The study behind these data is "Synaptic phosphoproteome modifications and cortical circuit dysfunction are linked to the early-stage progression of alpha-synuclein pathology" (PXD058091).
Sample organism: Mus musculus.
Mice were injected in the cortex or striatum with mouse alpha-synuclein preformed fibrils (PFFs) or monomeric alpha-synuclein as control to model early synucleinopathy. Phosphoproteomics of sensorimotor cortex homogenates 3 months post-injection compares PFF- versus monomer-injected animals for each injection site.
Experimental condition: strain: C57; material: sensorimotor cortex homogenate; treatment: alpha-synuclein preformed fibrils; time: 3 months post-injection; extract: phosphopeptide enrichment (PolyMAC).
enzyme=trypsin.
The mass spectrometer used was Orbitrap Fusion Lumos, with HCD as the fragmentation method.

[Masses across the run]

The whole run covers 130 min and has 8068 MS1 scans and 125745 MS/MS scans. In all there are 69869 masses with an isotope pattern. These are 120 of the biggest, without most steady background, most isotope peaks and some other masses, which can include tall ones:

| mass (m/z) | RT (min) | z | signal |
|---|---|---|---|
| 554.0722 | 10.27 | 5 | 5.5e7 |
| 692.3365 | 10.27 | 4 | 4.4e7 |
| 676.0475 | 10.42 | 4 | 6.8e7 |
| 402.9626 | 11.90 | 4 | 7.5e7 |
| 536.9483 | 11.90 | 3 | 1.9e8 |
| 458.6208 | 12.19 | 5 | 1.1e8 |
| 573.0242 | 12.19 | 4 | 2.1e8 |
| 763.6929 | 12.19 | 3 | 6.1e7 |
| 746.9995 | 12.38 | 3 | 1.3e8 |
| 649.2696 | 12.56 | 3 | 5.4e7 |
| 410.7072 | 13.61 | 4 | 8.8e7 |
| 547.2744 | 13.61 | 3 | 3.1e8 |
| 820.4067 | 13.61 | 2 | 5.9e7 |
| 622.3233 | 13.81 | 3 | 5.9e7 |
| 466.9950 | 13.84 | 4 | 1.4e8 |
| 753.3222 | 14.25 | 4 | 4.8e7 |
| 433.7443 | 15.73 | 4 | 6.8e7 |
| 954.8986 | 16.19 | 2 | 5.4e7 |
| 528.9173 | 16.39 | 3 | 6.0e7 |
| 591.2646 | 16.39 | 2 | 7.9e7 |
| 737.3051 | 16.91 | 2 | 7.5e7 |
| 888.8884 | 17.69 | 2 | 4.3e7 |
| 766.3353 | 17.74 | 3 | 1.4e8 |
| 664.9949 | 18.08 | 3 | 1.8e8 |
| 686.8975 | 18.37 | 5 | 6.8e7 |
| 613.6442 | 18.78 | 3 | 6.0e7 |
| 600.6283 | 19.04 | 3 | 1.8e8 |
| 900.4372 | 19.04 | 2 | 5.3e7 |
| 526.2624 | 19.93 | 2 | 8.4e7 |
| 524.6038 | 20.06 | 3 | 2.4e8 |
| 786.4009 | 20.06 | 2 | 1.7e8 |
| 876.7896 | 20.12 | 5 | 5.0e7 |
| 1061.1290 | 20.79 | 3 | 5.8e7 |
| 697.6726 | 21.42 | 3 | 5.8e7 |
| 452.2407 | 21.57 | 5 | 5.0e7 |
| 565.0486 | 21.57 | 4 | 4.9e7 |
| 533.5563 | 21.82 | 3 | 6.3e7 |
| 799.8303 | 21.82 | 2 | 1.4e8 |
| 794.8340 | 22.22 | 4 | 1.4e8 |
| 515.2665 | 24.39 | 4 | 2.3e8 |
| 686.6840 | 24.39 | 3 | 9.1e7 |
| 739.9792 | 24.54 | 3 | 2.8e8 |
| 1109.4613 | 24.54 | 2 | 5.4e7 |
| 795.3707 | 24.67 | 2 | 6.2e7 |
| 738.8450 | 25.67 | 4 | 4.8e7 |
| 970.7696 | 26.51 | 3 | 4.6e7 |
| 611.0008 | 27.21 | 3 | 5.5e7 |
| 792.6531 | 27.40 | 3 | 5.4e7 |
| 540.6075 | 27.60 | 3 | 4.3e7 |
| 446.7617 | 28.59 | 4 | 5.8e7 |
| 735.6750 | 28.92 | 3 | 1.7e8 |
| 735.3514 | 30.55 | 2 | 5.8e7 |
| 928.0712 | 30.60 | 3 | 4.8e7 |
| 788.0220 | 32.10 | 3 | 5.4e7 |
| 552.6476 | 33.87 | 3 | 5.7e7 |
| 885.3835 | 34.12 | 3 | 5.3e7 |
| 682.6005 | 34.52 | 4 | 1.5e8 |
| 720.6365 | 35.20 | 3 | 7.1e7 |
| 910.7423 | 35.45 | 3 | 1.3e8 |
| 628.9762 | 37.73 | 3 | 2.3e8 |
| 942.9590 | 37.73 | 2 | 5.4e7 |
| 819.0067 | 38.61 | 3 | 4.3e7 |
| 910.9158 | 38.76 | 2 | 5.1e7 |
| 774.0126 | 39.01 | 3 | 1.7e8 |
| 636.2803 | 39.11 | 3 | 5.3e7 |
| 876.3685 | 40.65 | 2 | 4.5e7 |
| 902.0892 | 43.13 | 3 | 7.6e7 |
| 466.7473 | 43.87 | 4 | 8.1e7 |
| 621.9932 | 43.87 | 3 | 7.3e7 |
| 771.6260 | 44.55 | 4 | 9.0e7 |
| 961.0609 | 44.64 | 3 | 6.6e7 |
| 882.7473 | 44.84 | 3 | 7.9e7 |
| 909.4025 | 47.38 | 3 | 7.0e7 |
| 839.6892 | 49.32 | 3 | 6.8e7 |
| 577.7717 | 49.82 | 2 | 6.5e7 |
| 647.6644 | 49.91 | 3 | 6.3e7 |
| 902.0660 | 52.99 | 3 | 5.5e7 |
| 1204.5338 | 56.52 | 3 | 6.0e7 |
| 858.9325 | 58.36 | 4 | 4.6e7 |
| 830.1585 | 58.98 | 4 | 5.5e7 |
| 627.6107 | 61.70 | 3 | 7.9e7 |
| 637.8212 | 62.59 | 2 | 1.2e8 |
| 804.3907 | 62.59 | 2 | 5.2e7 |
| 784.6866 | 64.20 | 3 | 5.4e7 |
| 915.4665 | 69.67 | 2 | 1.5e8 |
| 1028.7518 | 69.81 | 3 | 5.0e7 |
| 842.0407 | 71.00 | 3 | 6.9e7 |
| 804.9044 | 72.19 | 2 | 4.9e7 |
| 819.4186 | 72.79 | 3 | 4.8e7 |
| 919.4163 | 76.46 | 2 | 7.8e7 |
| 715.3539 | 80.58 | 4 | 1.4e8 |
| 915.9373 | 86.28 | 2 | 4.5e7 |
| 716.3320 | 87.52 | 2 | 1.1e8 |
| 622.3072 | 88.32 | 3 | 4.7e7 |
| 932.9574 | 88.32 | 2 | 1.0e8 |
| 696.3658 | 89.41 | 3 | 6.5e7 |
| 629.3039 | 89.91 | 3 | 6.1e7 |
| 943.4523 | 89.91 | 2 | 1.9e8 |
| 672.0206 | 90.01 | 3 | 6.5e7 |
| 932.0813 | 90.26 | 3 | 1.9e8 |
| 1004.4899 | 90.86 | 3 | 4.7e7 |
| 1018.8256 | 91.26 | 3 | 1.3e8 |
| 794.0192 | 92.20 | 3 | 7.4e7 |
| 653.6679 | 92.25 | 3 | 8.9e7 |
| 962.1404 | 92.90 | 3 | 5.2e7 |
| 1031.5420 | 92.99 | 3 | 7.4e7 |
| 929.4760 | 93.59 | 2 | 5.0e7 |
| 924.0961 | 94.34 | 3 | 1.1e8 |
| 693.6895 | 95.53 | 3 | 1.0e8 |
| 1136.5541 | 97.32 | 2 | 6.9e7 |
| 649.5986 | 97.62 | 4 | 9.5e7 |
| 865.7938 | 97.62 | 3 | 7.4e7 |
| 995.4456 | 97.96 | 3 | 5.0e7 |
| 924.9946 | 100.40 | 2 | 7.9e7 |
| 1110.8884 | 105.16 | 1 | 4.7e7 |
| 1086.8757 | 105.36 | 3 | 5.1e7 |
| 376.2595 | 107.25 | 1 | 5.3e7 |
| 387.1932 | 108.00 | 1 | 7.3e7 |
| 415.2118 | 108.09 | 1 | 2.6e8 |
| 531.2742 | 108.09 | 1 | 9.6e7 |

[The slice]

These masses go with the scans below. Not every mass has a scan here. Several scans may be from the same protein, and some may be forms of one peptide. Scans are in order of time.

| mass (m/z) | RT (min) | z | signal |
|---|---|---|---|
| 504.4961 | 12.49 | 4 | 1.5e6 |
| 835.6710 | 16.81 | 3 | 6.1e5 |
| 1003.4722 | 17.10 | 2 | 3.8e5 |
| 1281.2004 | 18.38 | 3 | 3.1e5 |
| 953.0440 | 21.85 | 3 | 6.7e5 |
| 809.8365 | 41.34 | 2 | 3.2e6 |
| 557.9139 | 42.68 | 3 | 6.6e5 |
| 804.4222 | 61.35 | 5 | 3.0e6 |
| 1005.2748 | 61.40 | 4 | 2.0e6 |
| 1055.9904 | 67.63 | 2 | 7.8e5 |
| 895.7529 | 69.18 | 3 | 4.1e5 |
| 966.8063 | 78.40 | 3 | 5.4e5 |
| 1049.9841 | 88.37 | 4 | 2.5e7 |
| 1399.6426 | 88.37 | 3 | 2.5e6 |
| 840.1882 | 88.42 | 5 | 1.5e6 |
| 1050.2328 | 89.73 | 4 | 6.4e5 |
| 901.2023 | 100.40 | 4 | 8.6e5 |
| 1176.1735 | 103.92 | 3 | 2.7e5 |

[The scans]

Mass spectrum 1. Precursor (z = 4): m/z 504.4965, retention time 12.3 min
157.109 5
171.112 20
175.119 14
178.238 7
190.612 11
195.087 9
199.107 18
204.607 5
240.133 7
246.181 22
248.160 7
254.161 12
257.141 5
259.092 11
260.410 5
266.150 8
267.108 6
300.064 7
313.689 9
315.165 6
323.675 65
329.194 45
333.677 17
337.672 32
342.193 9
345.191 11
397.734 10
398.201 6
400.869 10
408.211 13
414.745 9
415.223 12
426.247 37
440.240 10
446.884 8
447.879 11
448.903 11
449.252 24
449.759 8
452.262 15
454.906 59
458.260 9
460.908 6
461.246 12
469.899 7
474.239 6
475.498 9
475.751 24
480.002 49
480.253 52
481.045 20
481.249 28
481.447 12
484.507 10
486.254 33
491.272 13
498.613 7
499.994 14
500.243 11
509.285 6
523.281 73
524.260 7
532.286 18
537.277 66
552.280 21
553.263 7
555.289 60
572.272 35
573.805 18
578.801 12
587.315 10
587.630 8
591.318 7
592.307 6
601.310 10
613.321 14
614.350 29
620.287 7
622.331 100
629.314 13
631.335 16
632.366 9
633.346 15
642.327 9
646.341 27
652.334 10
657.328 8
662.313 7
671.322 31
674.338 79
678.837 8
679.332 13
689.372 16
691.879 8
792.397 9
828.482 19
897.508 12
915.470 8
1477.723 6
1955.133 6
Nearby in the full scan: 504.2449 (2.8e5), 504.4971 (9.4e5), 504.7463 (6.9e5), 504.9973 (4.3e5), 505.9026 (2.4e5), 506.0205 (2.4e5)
Sequences that fit: {"RPPEGHPTPRPAS[Phospho]PEPGR": "leaning", "RPPEGHPT[Phospho]PRPASPEPGR": "doubtful"}
Positional isomers that this scan does not fully resolve.
Peak annotations for the first candidate:
157.109	y1-H2O
171.112	PT-CO internal
175.119	y1
195.087	GH internal
199.107	PT internal
254.161	b2
329.194	y3
337.672	b6²⁺
447.879	y12³⁺
452.262	a4
480.002	prec-H3PO4⁴⁺
480.253	b4
499.994	prec-H2O⁴⁺
500.243	prec-NH3⁴⁺
509.285	a5
523.281	y10-H3PO4²⁺
537.277	b5
555.289	y5
572.272	y10²⁺
573.805	y11-H3PO4²⁺
620.287	y17³⁺
622.331	y12-H3PO4²⁺
646.341	a6
662.313	y12-H2O²⁺
671.322	y12²⁺
674.338	b6
792.397	y8-H3PO4

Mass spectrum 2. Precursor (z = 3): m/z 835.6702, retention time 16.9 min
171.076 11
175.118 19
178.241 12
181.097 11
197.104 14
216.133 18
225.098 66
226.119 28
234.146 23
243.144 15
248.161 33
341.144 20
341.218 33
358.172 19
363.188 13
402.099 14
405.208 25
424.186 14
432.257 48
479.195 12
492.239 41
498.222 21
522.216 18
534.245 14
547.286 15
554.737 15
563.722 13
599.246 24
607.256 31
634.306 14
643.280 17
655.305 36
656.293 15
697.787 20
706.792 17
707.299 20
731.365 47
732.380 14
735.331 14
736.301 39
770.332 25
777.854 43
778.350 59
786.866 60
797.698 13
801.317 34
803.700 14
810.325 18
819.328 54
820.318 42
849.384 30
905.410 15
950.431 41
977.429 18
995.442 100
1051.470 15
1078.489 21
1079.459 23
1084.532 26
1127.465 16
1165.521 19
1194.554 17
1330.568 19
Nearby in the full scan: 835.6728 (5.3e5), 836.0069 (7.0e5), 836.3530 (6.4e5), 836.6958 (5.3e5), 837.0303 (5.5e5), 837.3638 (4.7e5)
Sequences that fit: {"HSGFSTSDHSTANT[Phospho]PQDYSGNSK": "doubtful", "HSGFSTSDHST[Phospho]ANTPQDYSGNSK": "doubtful", "HSGFSTSDHS[Phospho]TANTPQDYSGNSK": "doubtful"}
Positional isomers that this scan does not fully resolve.
Peak annotations for the first candidate:
197.104	a2
216.133	y2-H2O
225.098	b2
234.146	y2
341.144	PQD internal
405.208	y4
492.239	y5
498.222	y9²⁺
522.216	b10²⁺
563.722	b11-H2O²⁺
655.305	y6
706.792	b14-H3PO4²⁺
707.299	b14-H3PO4²⁺ isotope
770.332	y7
801.317	b8-H2O
819.328	b8
977.429	y9-H2O
995.442	y9
1078.489	y10-H3PO4

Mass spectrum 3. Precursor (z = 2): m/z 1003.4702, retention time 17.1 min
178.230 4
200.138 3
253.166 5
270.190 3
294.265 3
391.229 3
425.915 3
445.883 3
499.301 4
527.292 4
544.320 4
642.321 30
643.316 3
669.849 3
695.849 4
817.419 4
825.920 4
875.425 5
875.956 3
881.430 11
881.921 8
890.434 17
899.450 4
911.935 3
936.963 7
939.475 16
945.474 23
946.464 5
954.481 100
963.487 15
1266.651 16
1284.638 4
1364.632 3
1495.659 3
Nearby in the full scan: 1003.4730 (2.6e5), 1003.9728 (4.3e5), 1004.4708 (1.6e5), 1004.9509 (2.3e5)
Sequences that fit: {"IRQEDGQGPRPSS[Phospho]IEEK": "tentative", "IRQEDGQGPRPS[Phospho]SIEEK": "doubtful"}
Positional isomers that this scan does not fully resolve.
Peak annotations for the first candidate:
253.166	b2-NH3
270.190	b2
499.301	a4
527.292	b4
642.321	b5
695.849	b13-H3PO4²⁺
881.430	b16-H3PO4²⁺
954.481	prec-H3PO4²⁺
1266.651	y12-H3PO4
1364.632	y12

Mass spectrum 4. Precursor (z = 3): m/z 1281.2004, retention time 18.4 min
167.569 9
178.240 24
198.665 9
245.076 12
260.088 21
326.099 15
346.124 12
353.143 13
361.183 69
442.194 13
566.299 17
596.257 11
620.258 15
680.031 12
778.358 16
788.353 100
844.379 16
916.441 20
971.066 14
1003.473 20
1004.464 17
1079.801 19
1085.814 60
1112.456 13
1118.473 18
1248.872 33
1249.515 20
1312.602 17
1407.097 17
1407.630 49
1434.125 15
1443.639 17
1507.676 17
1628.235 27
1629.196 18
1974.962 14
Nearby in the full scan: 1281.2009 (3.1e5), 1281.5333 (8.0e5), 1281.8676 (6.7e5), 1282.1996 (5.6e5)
Sequences that fit: {"SGDETPGSEAPGDKAVEEQGDDQDS[Phospho]EKSKPAGSDGER": "tentative", "SGDET[Phospho]PGSEAPGDKAVEEQGDDQDSEKSKPAGSDGER": "doubtful"}
Positional isomers that this scan does not fully resolve.
Peak annotations for the first candidate:
260.088	b3
346.124	DET internal
361.183	y3
442.194	PGSEA internal
566.299	y11²⁺
620.258	y6
788.353	y8
844.379	y16-H3PO4²⁺
916.441	y9
1003.473	y10

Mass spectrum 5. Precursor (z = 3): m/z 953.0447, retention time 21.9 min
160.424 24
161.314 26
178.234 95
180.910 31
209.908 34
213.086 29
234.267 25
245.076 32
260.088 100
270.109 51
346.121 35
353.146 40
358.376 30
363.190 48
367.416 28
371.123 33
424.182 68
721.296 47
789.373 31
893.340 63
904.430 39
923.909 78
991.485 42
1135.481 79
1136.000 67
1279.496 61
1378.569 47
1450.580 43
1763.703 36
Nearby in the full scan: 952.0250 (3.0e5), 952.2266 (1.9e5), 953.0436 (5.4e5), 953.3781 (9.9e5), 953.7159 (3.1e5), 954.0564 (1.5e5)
Sequences that fit: {"SGDETPGS[Phospho]EAPGDKAVEEQGDDQDSEK": "leaning", "SGDET[Phospho]PGSEAPGDKAVEEQGDDQDSEK": "doubtful"}
Positional isomers that this scan does not fully resolve.
Peak annotations for the first candidate:
245.076	DE internal
260.088	b3
270.109	PGD internal
363.190	y3
371.123	b4-H2O
721.296	y6
893.340	y8
923.909	y17²⁺
1135.481	y22-H3PO4²⁺
1279.496	y11
1378.569	y12

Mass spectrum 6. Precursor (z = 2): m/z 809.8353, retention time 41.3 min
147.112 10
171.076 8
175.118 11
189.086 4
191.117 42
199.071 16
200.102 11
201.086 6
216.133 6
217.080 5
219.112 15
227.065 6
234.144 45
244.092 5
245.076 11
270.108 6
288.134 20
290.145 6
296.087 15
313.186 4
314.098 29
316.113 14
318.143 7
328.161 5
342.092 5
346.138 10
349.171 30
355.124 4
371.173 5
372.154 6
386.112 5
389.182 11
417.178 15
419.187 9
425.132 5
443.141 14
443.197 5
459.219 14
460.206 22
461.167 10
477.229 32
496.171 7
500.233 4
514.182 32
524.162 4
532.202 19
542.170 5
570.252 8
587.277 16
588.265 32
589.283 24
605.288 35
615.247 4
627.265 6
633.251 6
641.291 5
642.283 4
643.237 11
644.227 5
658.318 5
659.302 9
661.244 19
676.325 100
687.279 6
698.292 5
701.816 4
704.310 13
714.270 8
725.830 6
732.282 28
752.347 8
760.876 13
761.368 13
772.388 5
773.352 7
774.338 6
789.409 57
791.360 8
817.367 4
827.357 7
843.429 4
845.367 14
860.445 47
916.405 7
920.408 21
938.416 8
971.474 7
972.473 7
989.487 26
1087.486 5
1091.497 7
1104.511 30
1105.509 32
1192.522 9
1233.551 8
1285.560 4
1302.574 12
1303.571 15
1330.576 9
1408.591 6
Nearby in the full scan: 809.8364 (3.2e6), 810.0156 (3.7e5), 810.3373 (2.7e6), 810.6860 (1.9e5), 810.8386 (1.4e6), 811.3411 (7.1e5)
Sequences that fit: {"AFS[Phospho]EDEALAQQDSK": "confident"}
Peak annotations:
147.112	y1
191.117	a2
200.102	AQ internal
201.086	EA internal
216.133	y2-H2O
217.080	ED-CO internal
219.112	b2
227.065	ED-H2O internal
234.144	y2
244.092	QD internal
245.076	ED internal
288.134	b3-H3PO4
313.186	LAQ internal
316.113	DEA internal
328.161	AQQ internal
349.171	y3
386.112	b3
417.178	b4-H3PO4
459.219	y4-H2O
460.206	y4-NH3
477.229	y4
532.202	b5-H3PO4
587.277	y5-H2O
588.265	y5-NH3
605.288	y5
658.318	y6-H2O
659.302	y6-NH3
661.244	b6-H3PO4
676.325	y6
732.282	b7-H3PO4
772.388	y7-NH3
789.409	y7
845.367	b8-H3PO4
860.445	y8
916.405	b9-H3PO4
971.474	y9-H2O
972.473	y9-H2O isotope
989.487	y9
1087.486	y10-NH3
1104.511	y10
1105.509	y10 isotope
1233.551	y11
1302.574	y12-H3PO4
1303.571	y12-H3PO4 isotope

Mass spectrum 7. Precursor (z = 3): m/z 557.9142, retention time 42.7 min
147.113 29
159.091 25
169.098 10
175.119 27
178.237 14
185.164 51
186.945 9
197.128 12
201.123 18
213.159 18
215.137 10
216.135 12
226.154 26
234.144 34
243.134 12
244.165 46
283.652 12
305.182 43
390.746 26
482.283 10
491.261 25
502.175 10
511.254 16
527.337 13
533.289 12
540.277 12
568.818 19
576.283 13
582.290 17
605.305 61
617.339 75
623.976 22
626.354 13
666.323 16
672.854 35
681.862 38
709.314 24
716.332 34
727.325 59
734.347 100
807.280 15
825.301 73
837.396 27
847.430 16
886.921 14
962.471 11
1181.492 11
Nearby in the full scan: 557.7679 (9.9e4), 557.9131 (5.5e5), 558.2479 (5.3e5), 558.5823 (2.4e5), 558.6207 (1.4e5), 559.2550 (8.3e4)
Sequences that fit: {"KPS[Phospho]SETDIENWASK": "tentative", "KPSS[Phospho]ETDIENWASK": "tentative"}
Positional isomers that this scan does not fully resolve.
Peak annotations for the first candidate:
147.113	y1
159.091	imm(W)
215.137	IE-CO internal
216.135	y2-H2O
226.154	b2
234.144	y2
243.134	IE internal
305.182	y3
491.261	y4
511.254	b5-H3PO4
605.305	y5
716.332	y6-H2O
727.325	b7-H3PO4
734.347	y6
807.280	b7-H2O
825.301	b7
847.430	y7
962.471	y8

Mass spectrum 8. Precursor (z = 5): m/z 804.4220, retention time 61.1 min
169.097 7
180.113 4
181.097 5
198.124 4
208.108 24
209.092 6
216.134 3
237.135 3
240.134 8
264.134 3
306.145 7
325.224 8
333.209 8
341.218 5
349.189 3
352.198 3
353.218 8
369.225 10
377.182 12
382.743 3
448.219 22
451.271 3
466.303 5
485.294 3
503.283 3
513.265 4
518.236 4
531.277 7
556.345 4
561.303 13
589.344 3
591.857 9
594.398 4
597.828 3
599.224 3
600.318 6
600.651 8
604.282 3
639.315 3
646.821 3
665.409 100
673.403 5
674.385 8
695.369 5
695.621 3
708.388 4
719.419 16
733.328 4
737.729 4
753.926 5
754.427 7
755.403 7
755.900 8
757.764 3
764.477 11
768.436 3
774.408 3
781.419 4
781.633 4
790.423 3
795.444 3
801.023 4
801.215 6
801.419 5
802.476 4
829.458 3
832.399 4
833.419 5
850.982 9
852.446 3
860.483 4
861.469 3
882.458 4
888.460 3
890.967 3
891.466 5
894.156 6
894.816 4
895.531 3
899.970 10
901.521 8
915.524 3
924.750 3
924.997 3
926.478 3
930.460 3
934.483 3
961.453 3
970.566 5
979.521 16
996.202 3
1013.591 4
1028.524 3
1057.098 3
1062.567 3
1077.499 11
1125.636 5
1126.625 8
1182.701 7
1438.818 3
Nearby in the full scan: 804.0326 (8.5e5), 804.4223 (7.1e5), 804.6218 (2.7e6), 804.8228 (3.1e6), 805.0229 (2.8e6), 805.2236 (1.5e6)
Sequences that fit: {"QPPAALIKPASS[Phospho]PPSQSASPVKPPS[Phospho]PGTPALHVPAKPPR": "doubtful", "QPPAALIKPASSPPSQSAS[Phospho]PVKPPS[Phospho]PGTPALHVPAKPPR": "doubtful", "QPPAALIKPAS[Phospho]SPPSQSASPVKPPS[Phospho]PGTPALHVPAKPPR": "doubtful", "QPPAALIKPASSPPSQS[Phospho]ASPVKPPS[Phospho]PGTPALHVPAKPPR": "doubtful"}
Positional isomers that this scan does not fully resolve.
Peak annotations for the first candidate:
169.097	PA internal
198.124	a2
208.108	b2-H2O
209.092	b2-NH3
237.135	HV internal
240.134	PAA internal
306.145	b3-NH3
325.224	PVK internal
333.209	y6²⁺
352.198	y3-NH3
353.218	PAAL internal
369.225	y3
377.182	b4-NH3
382.743	y7²⁺
448.219	b5-NH3
451.271	y8²⁺
466.303	PAALI internal
485.294	b10-H2O²⁺
561.303	b6-NH3
591.857	y11²⁺
594.398	PAALIK internal
600.318	y17³⁺
600.651	y17³⁺ isotope
665.409	y6
673.403	b7-H2O
674.385	b7-NH3
708.388	y20³⁺
719.419	y14²⁺
753.926	y15-H3PO4²⁺
754.427	y15-H3PO4²⁺ isotope
764.477	y7
802.476	b8-NH3
850.982	y17-H3PO4²⁺
890.967	y17-H2O²⁺
891.466	y17-H2O²⁺ isotope
899.970	y17²⁺
926.478	y27³⁺
970.566	b10-NH3
1182.701	y11

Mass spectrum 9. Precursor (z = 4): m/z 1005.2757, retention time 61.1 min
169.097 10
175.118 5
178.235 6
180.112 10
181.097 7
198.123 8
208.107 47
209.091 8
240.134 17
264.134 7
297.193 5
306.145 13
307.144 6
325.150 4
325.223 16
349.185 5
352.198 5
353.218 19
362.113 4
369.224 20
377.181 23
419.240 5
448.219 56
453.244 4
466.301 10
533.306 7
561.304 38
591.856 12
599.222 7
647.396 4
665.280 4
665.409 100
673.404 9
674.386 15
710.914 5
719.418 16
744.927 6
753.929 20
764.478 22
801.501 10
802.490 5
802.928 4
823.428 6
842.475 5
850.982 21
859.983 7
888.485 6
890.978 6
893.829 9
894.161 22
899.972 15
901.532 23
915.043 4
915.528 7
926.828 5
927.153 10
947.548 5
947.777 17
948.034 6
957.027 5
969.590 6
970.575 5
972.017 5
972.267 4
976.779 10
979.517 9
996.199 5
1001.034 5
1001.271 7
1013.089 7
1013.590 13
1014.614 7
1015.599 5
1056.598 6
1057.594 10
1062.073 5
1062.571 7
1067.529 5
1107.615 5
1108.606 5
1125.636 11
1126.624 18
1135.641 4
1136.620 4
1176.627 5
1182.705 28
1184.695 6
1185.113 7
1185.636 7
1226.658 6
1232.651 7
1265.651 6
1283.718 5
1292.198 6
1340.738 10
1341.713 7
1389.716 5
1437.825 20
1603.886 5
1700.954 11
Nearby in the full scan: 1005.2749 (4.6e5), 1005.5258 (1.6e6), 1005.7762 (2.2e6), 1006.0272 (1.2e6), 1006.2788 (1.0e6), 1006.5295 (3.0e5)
Sequences that fit: {"QPPAALIKPASS[Phospho]PPSQSASPVKPPS[Phospho]PGTPALHVPAKPPR": "leaning", "QPPAALIKPASSPPS[Phospho]QSASPVKPPS[Phospho]PGTPALHVPAKPPR": "doubtful", "QPPAALIKPAS[Phospho]SPPSQSASPVKPPS[Phospho]PGTPALHVPAKPPR": "doubtful"}
Positional isomers that this scan does not fully resolve.
Peak annotations for the first candidate:
169.097	PA internal
175.118	y1
198.123	a2
208.107	b2-H2O
209.091	b2-NH3
240.134	PAA internal
297.193	KPA internal
306.145	b3-NH3
325.223	PVK internal
352.198	y3-NH3
353.218	PAAL internal
362.113	S[Phospho]PP internal
369.224	y3
377.181	b4-NH3
419.240	PALH internal
448.219	b5-NH3
466.301	PAALI internal
561.304	b6-NH3
591.856	y11²⁺
665.409	y6
673.404	b7-H2O
674.386	b7-NH3
710.914	y14-NH3²⁺
719.418	y14²⁺
753.929	y15-H3PO4²⁺
764.478	y7
801.501	b8-H2O
802.490	b8-NH3
802.928	y15²⁺
850.982	y17-H3PO4²⁺
890.978	y17-H2O²⁺
899.972	y17²⁺
901.532	y8
915.043	y18-H3PO4²⁺
969.590	b10-H2O
970.575	b10-NH3
1013.089	y20-H3PO4²⁺
1013.590	y20-H3PO4²⁺ isotope
1014.614	y9
1056.598	y21-H3PO4²⁺
1057.594	b11-NH3
1062.073	y20²⁺
1062.571	y20²⁺ isotope
1135.641	y23-H3PO4²⁺
1182.705	y11
1232.651	y36³⁺
1437.825	y14
1603.886	y16-H3PO4
1700.954	y17-H3PO4

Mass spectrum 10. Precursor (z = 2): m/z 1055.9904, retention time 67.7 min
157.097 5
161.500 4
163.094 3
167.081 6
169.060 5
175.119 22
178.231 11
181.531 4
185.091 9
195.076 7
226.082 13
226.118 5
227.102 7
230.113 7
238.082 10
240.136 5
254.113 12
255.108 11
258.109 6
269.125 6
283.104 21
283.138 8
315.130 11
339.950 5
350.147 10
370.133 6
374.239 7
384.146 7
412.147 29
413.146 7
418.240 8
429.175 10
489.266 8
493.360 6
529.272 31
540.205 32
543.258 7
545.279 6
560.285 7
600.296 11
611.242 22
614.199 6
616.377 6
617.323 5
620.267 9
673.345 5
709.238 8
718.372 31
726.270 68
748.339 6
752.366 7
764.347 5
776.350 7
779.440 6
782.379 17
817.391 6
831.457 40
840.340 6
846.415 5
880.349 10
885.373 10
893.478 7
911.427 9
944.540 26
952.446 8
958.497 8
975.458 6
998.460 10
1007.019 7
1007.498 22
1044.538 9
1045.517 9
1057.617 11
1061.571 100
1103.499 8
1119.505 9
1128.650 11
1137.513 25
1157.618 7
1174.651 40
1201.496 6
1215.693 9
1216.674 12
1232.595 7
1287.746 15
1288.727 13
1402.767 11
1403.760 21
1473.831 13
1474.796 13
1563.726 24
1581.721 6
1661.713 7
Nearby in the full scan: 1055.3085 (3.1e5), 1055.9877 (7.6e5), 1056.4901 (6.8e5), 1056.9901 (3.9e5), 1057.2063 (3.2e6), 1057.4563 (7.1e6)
Sequences that fit: {"S[Phospho]PSQGDEDSALILTQDNLK": "leaning", "SPS[Phospho]QGDEDSALILTQDNLK": "doubtful"}
Positional isomers that this scan does not fully resolve.
Peak annotations for the first candidate:
167.081	b2-H3PO4
254.113	b3-H3PO4
374.239	y3
489.266	y4
600.296	y5-NH3
617.323	y5
718.372	y6
831.457	y7
944.540	y8
1057.617	y9
1215.693	y11

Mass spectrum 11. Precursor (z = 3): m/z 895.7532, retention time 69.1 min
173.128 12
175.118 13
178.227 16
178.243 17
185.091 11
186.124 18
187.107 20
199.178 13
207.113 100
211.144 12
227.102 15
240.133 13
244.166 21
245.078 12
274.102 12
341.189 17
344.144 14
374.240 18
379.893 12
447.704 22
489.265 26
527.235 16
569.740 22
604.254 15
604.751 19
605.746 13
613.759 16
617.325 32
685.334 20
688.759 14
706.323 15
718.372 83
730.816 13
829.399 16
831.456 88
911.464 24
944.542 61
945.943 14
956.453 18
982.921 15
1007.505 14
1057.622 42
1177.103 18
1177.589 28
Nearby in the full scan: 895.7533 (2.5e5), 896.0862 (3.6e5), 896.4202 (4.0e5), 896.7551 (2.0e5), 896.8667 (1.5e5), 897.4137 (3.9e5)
Sequences that fit: {"SFPSRS[Phospho]PSQGDEDSALILTQDNLK": "tentative", "SFPS[Phospho]RSPSQGDEDSALILTQDNLK": "doubtful", "S[Phospho]FPSRSPSQGDEDSALILTQDNLK": "doubtful", "SFPSRSPS[Phospho]QGDEDSALILTQDNLK": "doubtful"}
Positional isomers that this scan does not fully resolve.
Peak annotations for the first candidate:
185.091	PS internal
207.113	a2
245.078	DE internal
274.102	DSA internal
374.240	y3
489.265	y4
617.325	y5
718.372	y6
831.456	y7
944.542	y8
956.453	b9-H3PO4
1057.622	y9

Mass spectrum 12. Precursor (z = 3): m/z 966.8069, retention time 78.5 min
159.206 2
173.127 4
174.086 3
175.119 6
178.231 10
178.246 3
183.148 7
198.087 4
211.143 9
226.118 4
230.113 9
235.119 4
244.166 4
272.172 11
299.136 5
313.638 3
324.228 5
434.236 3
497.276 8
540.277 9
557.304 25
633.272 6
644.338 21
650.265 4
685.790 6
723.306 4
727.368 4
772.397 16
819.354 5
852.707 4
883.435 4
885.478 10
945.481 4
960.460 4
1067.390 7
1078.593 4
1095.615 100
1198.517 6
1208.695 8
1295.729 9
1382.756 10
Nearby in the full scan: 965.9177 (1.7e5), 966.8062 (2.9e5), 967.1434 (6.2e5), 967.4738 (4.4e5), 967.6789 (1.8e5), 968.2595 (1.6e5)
Sequences that fit: {"NSQPHS[Phospho]PTSSLTAGASSLPLLQSPPSTR": "tentative", "NS[Phospho]QPHSPTSSLTAGASSLPLLQSPPSTR": "doubtful", "NSQPHSPTSS[Phospho]LTAGASSLPLLQSPPSTR": "doubtful", "NSQPHSPTSSLT[Phospho]AGASSLPLLQSPPSTR": "doubtful"}
Positional isomers that this scan does not fully resolve.
Peak annotations for the first candidate:
174.086	a2
175.119	y1
183.148	LP-CO internal
211.143	LP internal
226.118	QP internal
230.113	TAG internal
235.119	PH internal
324.228	LPL internal
434.236	y8-H2O²⁺
540.277	y5-NH3
557.304	y5
633.272	b6-H3PO4
644.338	y6
650.265	b12-H2O²⁺
685.790	b13-H2O²⁺
723.306	b14²⁺
772.397	y7
885.478	y8
1078.593	y10-NH3
1095.615	y10
1208.695	y11
1295.729	y12
1382.756	y13

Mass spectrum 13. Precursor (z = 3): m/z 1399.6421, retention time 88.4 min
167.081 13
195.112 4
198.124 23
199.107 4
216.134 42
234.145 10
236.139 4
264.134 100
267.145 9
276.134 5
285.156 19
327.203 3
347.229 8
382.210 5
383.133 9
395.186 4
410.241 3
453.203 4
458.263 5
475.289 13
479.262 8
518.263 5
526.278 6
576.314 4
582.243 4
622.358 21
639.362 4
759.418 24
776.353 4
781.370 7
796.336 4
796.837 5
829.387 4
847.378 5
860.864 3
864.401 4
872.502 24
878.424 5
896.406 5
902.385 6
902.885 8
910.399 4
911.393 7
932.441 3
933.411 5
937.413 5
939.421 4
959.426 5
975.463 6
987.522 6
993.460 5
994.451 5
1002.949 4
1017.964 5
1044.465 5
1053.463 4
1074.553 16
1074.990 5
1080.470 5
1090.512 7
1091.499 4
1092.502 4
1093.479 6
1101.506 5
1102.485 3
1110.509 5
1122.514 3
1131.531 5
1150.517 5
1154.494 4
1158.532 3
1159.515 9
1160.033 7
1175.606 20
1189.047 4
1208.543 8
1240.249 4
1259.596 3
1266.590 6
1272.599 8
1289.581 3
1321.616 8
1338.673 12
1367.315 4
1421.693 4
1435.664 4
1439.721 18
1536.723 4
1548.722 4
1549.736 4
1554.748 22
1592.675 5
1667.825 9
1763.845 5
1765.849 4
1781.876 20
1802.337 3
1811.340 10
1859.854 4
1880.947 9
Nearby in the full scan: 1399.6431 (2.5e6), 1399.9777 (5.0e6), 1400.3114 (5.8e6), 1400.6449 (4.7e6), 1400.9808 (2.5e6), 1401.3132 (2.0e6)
Sequences that fit: {"SKS[Phospho]PPPPEEEAKDEEEDQTLVNLDTYTSDLHFQISK": "fairly confident", "S[Phospho]KSPPPPEEEAKDEEEDQTLVNLDTYTSDLHFQISK": "doubtful"}
Positional isomers that this scan does not fully resolve.
Peak annotations for the first candidate:
195.112	PP internal
198.124	b2-H2O
199.107	b2-NH3
216.134	b2
234.145	y2
276.134	FQ internal
285.156	b3-H3PO4
327.203	LVN internal
347.229	y3
382.210	b4-H3PO4
383.133	b3
453.203	PPEE internal
458.263	y4-NH3
475.289	y4
479.262	b5-H3PO4
518.263	PPPPE internal
526.278	LHFQ internal
576.314	b6-H3PO4
582.243	PPEEE internal
622.358	y5
759.418	y6
872.502	y7
987.522	y8
1002.949	b18-H3PO4²⁺
1053.463	b19-H3PO4²⁺
1074.553	y9
1131.531	b11-H3PO4
1175.606	y10
1338.673	y11
1439.721	y12
1554.748	y13
1667.825	y14
1781.876	y15
1802.337	y31-NH3²⁺
1880.947	y16

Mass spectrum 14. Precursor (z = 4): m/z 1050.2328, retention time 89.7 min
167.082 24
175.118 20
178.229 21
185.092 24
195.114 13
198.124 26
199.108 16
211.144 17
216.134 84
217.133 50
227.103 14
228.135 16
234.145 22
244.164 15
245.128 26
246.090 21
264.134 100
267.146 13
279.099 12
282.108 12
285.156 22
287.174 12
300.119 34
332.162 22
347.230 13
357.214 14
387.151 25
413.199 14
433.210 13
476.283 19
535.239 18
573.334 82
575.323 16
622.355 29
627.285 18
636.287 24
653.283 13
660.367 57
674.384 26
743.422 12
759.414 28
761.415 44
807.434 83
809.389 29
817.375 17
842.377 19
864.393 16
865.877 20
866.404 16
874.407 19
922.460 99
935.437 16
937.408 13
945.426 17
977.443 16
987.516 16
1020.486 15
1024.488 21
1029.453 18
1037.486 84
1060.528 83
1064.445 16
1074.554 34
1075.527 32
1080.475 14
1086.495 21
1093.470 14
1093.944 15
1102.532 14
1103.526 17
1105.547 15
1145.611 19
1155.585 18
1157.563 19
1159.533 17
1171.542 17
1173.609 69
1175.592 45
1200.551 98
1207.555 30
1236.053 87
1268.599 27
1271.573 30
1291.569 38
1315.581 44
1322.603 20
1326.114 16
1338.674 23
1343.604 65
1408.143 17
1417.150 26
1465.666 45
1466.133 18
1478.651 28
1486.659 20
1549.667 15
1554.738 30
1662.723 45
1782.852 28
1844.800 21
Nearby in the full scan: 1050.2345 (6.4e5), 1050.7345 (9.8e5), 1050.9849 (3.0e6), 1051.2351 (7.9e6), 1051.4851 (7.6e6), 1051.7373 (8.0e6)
Sequences that fit: {"SKS[Phospho]PPPPEEEAKDEEEDQTLVNLDTYTSDLHFQISK selected as M+1": "leaning", "S[Phospho]KSPPPPEEEAKDEEEDQTLVNLDTYTSDLHFQISK selected as M+1": "doubtful"}
Positional isomers that this scan does not fully resolve.
Peak annotations for the first candidate:
198.124	b2-H2O
199.108	b2-NH3
216.134	b2
234.145	y2
285.156	b3-H3PO4
347.230	y3
622.355	y5
759.414	y6
865.877	b15²⁺
987.516	y8
1074.554	y9
1093.944	b19-NH3²⁺
1159.533	b21-H3PO4²⁺
1175.592	y10
1207.555	y31³⁺
1338.674	y11
1554.738	y13

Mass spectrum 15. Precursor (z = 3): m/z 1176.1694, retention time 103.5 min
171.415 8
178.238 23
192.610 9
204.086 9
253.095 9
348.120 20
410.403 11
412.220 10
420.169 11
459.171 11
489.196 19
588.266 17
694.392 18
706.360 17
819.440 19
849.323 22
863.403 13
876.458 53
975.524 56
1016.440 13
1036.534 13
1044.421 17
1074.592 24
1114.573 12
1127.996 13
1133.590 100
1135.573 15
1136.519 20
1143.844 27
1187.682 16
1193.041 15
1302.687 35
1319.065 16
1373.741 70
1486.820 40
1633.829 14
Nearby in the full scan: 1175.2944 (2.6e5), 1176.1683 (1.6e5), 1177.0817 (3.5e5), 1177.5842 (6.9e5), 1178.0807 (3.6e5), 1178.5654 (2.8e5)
Sequences that fit: {"[Acetyl]-VDYSVWDHIEVS[Phospho]DDEDETHPNIDTASLFR": "doubtful", "[Acetyl]-VDYS[Phospho]VWDHIEVSDDEDETHPNIDTASLFR": "doubtful", "[Acetyl]-VDYSVWDHIEVSDDEDET[Phospho]HPNIDTASLFR": "doubtful"}
Positional isomers that this scan does not fully resolve.
Peak annotations for the first candidate:
420.169	b3
489.196	b4-H2O
588.266	b5-H2O
694.392	y6
1036.534	y9
1133.590	y10
1136.519	y20-H3PO4²⁺
1193.041	y21-H3PO4²⁺
1319.065	y23-H3PO4²⁺

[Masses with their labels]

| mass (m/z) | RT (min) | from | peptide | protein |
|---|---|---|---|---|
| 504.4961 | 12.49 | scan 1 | RPPEGHPTPRPAS[Phospho]PEPGR (site uncertain) | Caskin1 |
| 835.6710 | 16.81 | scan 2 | HSGFSTSDHSTANT[Phospho]PQDYSGNSK (site uncertain) | Mtmr7 |
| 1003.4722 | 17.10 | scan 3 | IRQEDGQGPRPSS[Phospho]IEEK (site uncertain) | Caskin1 |
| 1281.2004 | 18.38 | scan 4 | SGDETPGSEAPGDKAVEEQGDDQDS[Phospho]EKSKPAGSDGER (only a guess) | Hnrnpul2, if the peptide is right |
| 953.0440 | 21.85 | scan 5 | SGDETPGS[Phospho]EAPGDKAVEEQGDDQDSEK (site uncertain) | Hnrnpul2 |
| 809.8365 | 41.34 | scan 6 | AFS[Phospho]EDEALAQQDSK | Arhgap39 |
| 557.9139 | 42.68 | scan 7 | KPS[Phospho]SETDIENWASK (site uncertain) | Arhgap39 |
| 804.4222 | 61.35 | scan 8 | QPPAALIKPASS[Phospho]PPSQSASPVKPPS[Phospho]PGTPALHVPAKPPR (only a guess) | Caskin1, if the peptide is right |
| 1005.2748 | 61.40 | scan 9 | QPPAALIKPASS[Phospho]PPSQSASPVKPPS[Phospho]PGTPALHVPAKPPR (site uncertain) | Caskin1 |
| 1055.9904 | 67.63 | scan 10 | S[Phospho]PSQGDEDSALILTQDNLK (site uncertain) | Mtmr7 |
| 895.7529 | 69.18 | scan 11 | SFPSRS[Phospho]PSQGDEDSALILTQDNLK (site uncertain) | Mtmr7 |
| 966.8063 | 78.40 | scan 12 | NSQPHS[Phospho]PTSSLTAGASSLPLLQSPPSTR (uncertain) | Amot, if the peptide is right |
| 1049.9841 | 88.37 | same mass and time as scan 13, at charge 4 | SKS[Phospho]PPPPEEEAKDEEEDQTLVNLDTYTSDLHFQISK (site uncertain) | Hnrnpul2 |
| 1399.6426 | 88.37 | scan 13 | SKS[Phospho]PPPPEEEAKDEEEDQTLVNLDTYTSDLHFQISK (site uncertain) | Hnrnpul2 |
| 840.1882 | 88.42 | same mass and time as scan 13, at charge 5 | SKS[Phospho]PPPPEEEAKDEEEDQTLVNLDTYTSDLHFQISK (site uncertain) | Hnrnpul2 |
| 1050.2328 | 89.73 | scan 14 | SKS[Phospho]PPPPEEEAKDEEEDQTLVNLDTYTSDLHFQISK selected as M+1 (site uncertain) | Hnrnpul2 |
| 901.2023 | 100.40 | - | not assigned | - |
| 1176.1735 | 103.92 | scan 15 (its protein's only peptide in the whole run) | [Acetyl]-VDYSVWDHIEVS[Phospho]DDEDETHPNIDTASLFR (site uncertain) | Cdc37 (rests on one peptide) |

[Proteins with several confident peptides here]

- Scans 1, 3 and 9: 3 peptides of Caskin-1 (Caskin1, Q6P9K8). These scans cover residues 1024-1041, 1308-1346 and 1390-1406 of its 1431 residues. Scan 8 may belong here too.
- Scans 2, 10 and 11: 3 peptides of Phosphatidylinositol-3-phosphate phosphatase MTMR7 (Mtmr7, Q9Z2C9). These scans cover residues 565-611 of its 660 residues.
- Scans 5, 13 and 14: 2 peptides of Heterogeneous nuclear ribonucleoprotein U-like protein 2 (Hnrnpul2, Q00PI9). These scans cover residues 159-185 and 224-259 of its 745 residues. Scan 4 may belong here too.
- Scans 6 and 7: 2 peptides of Rho GTPase-activating protein 39 (Arhgap39, P59281). These scans cover residues 595-608 and 680-693 of its 1107 residues.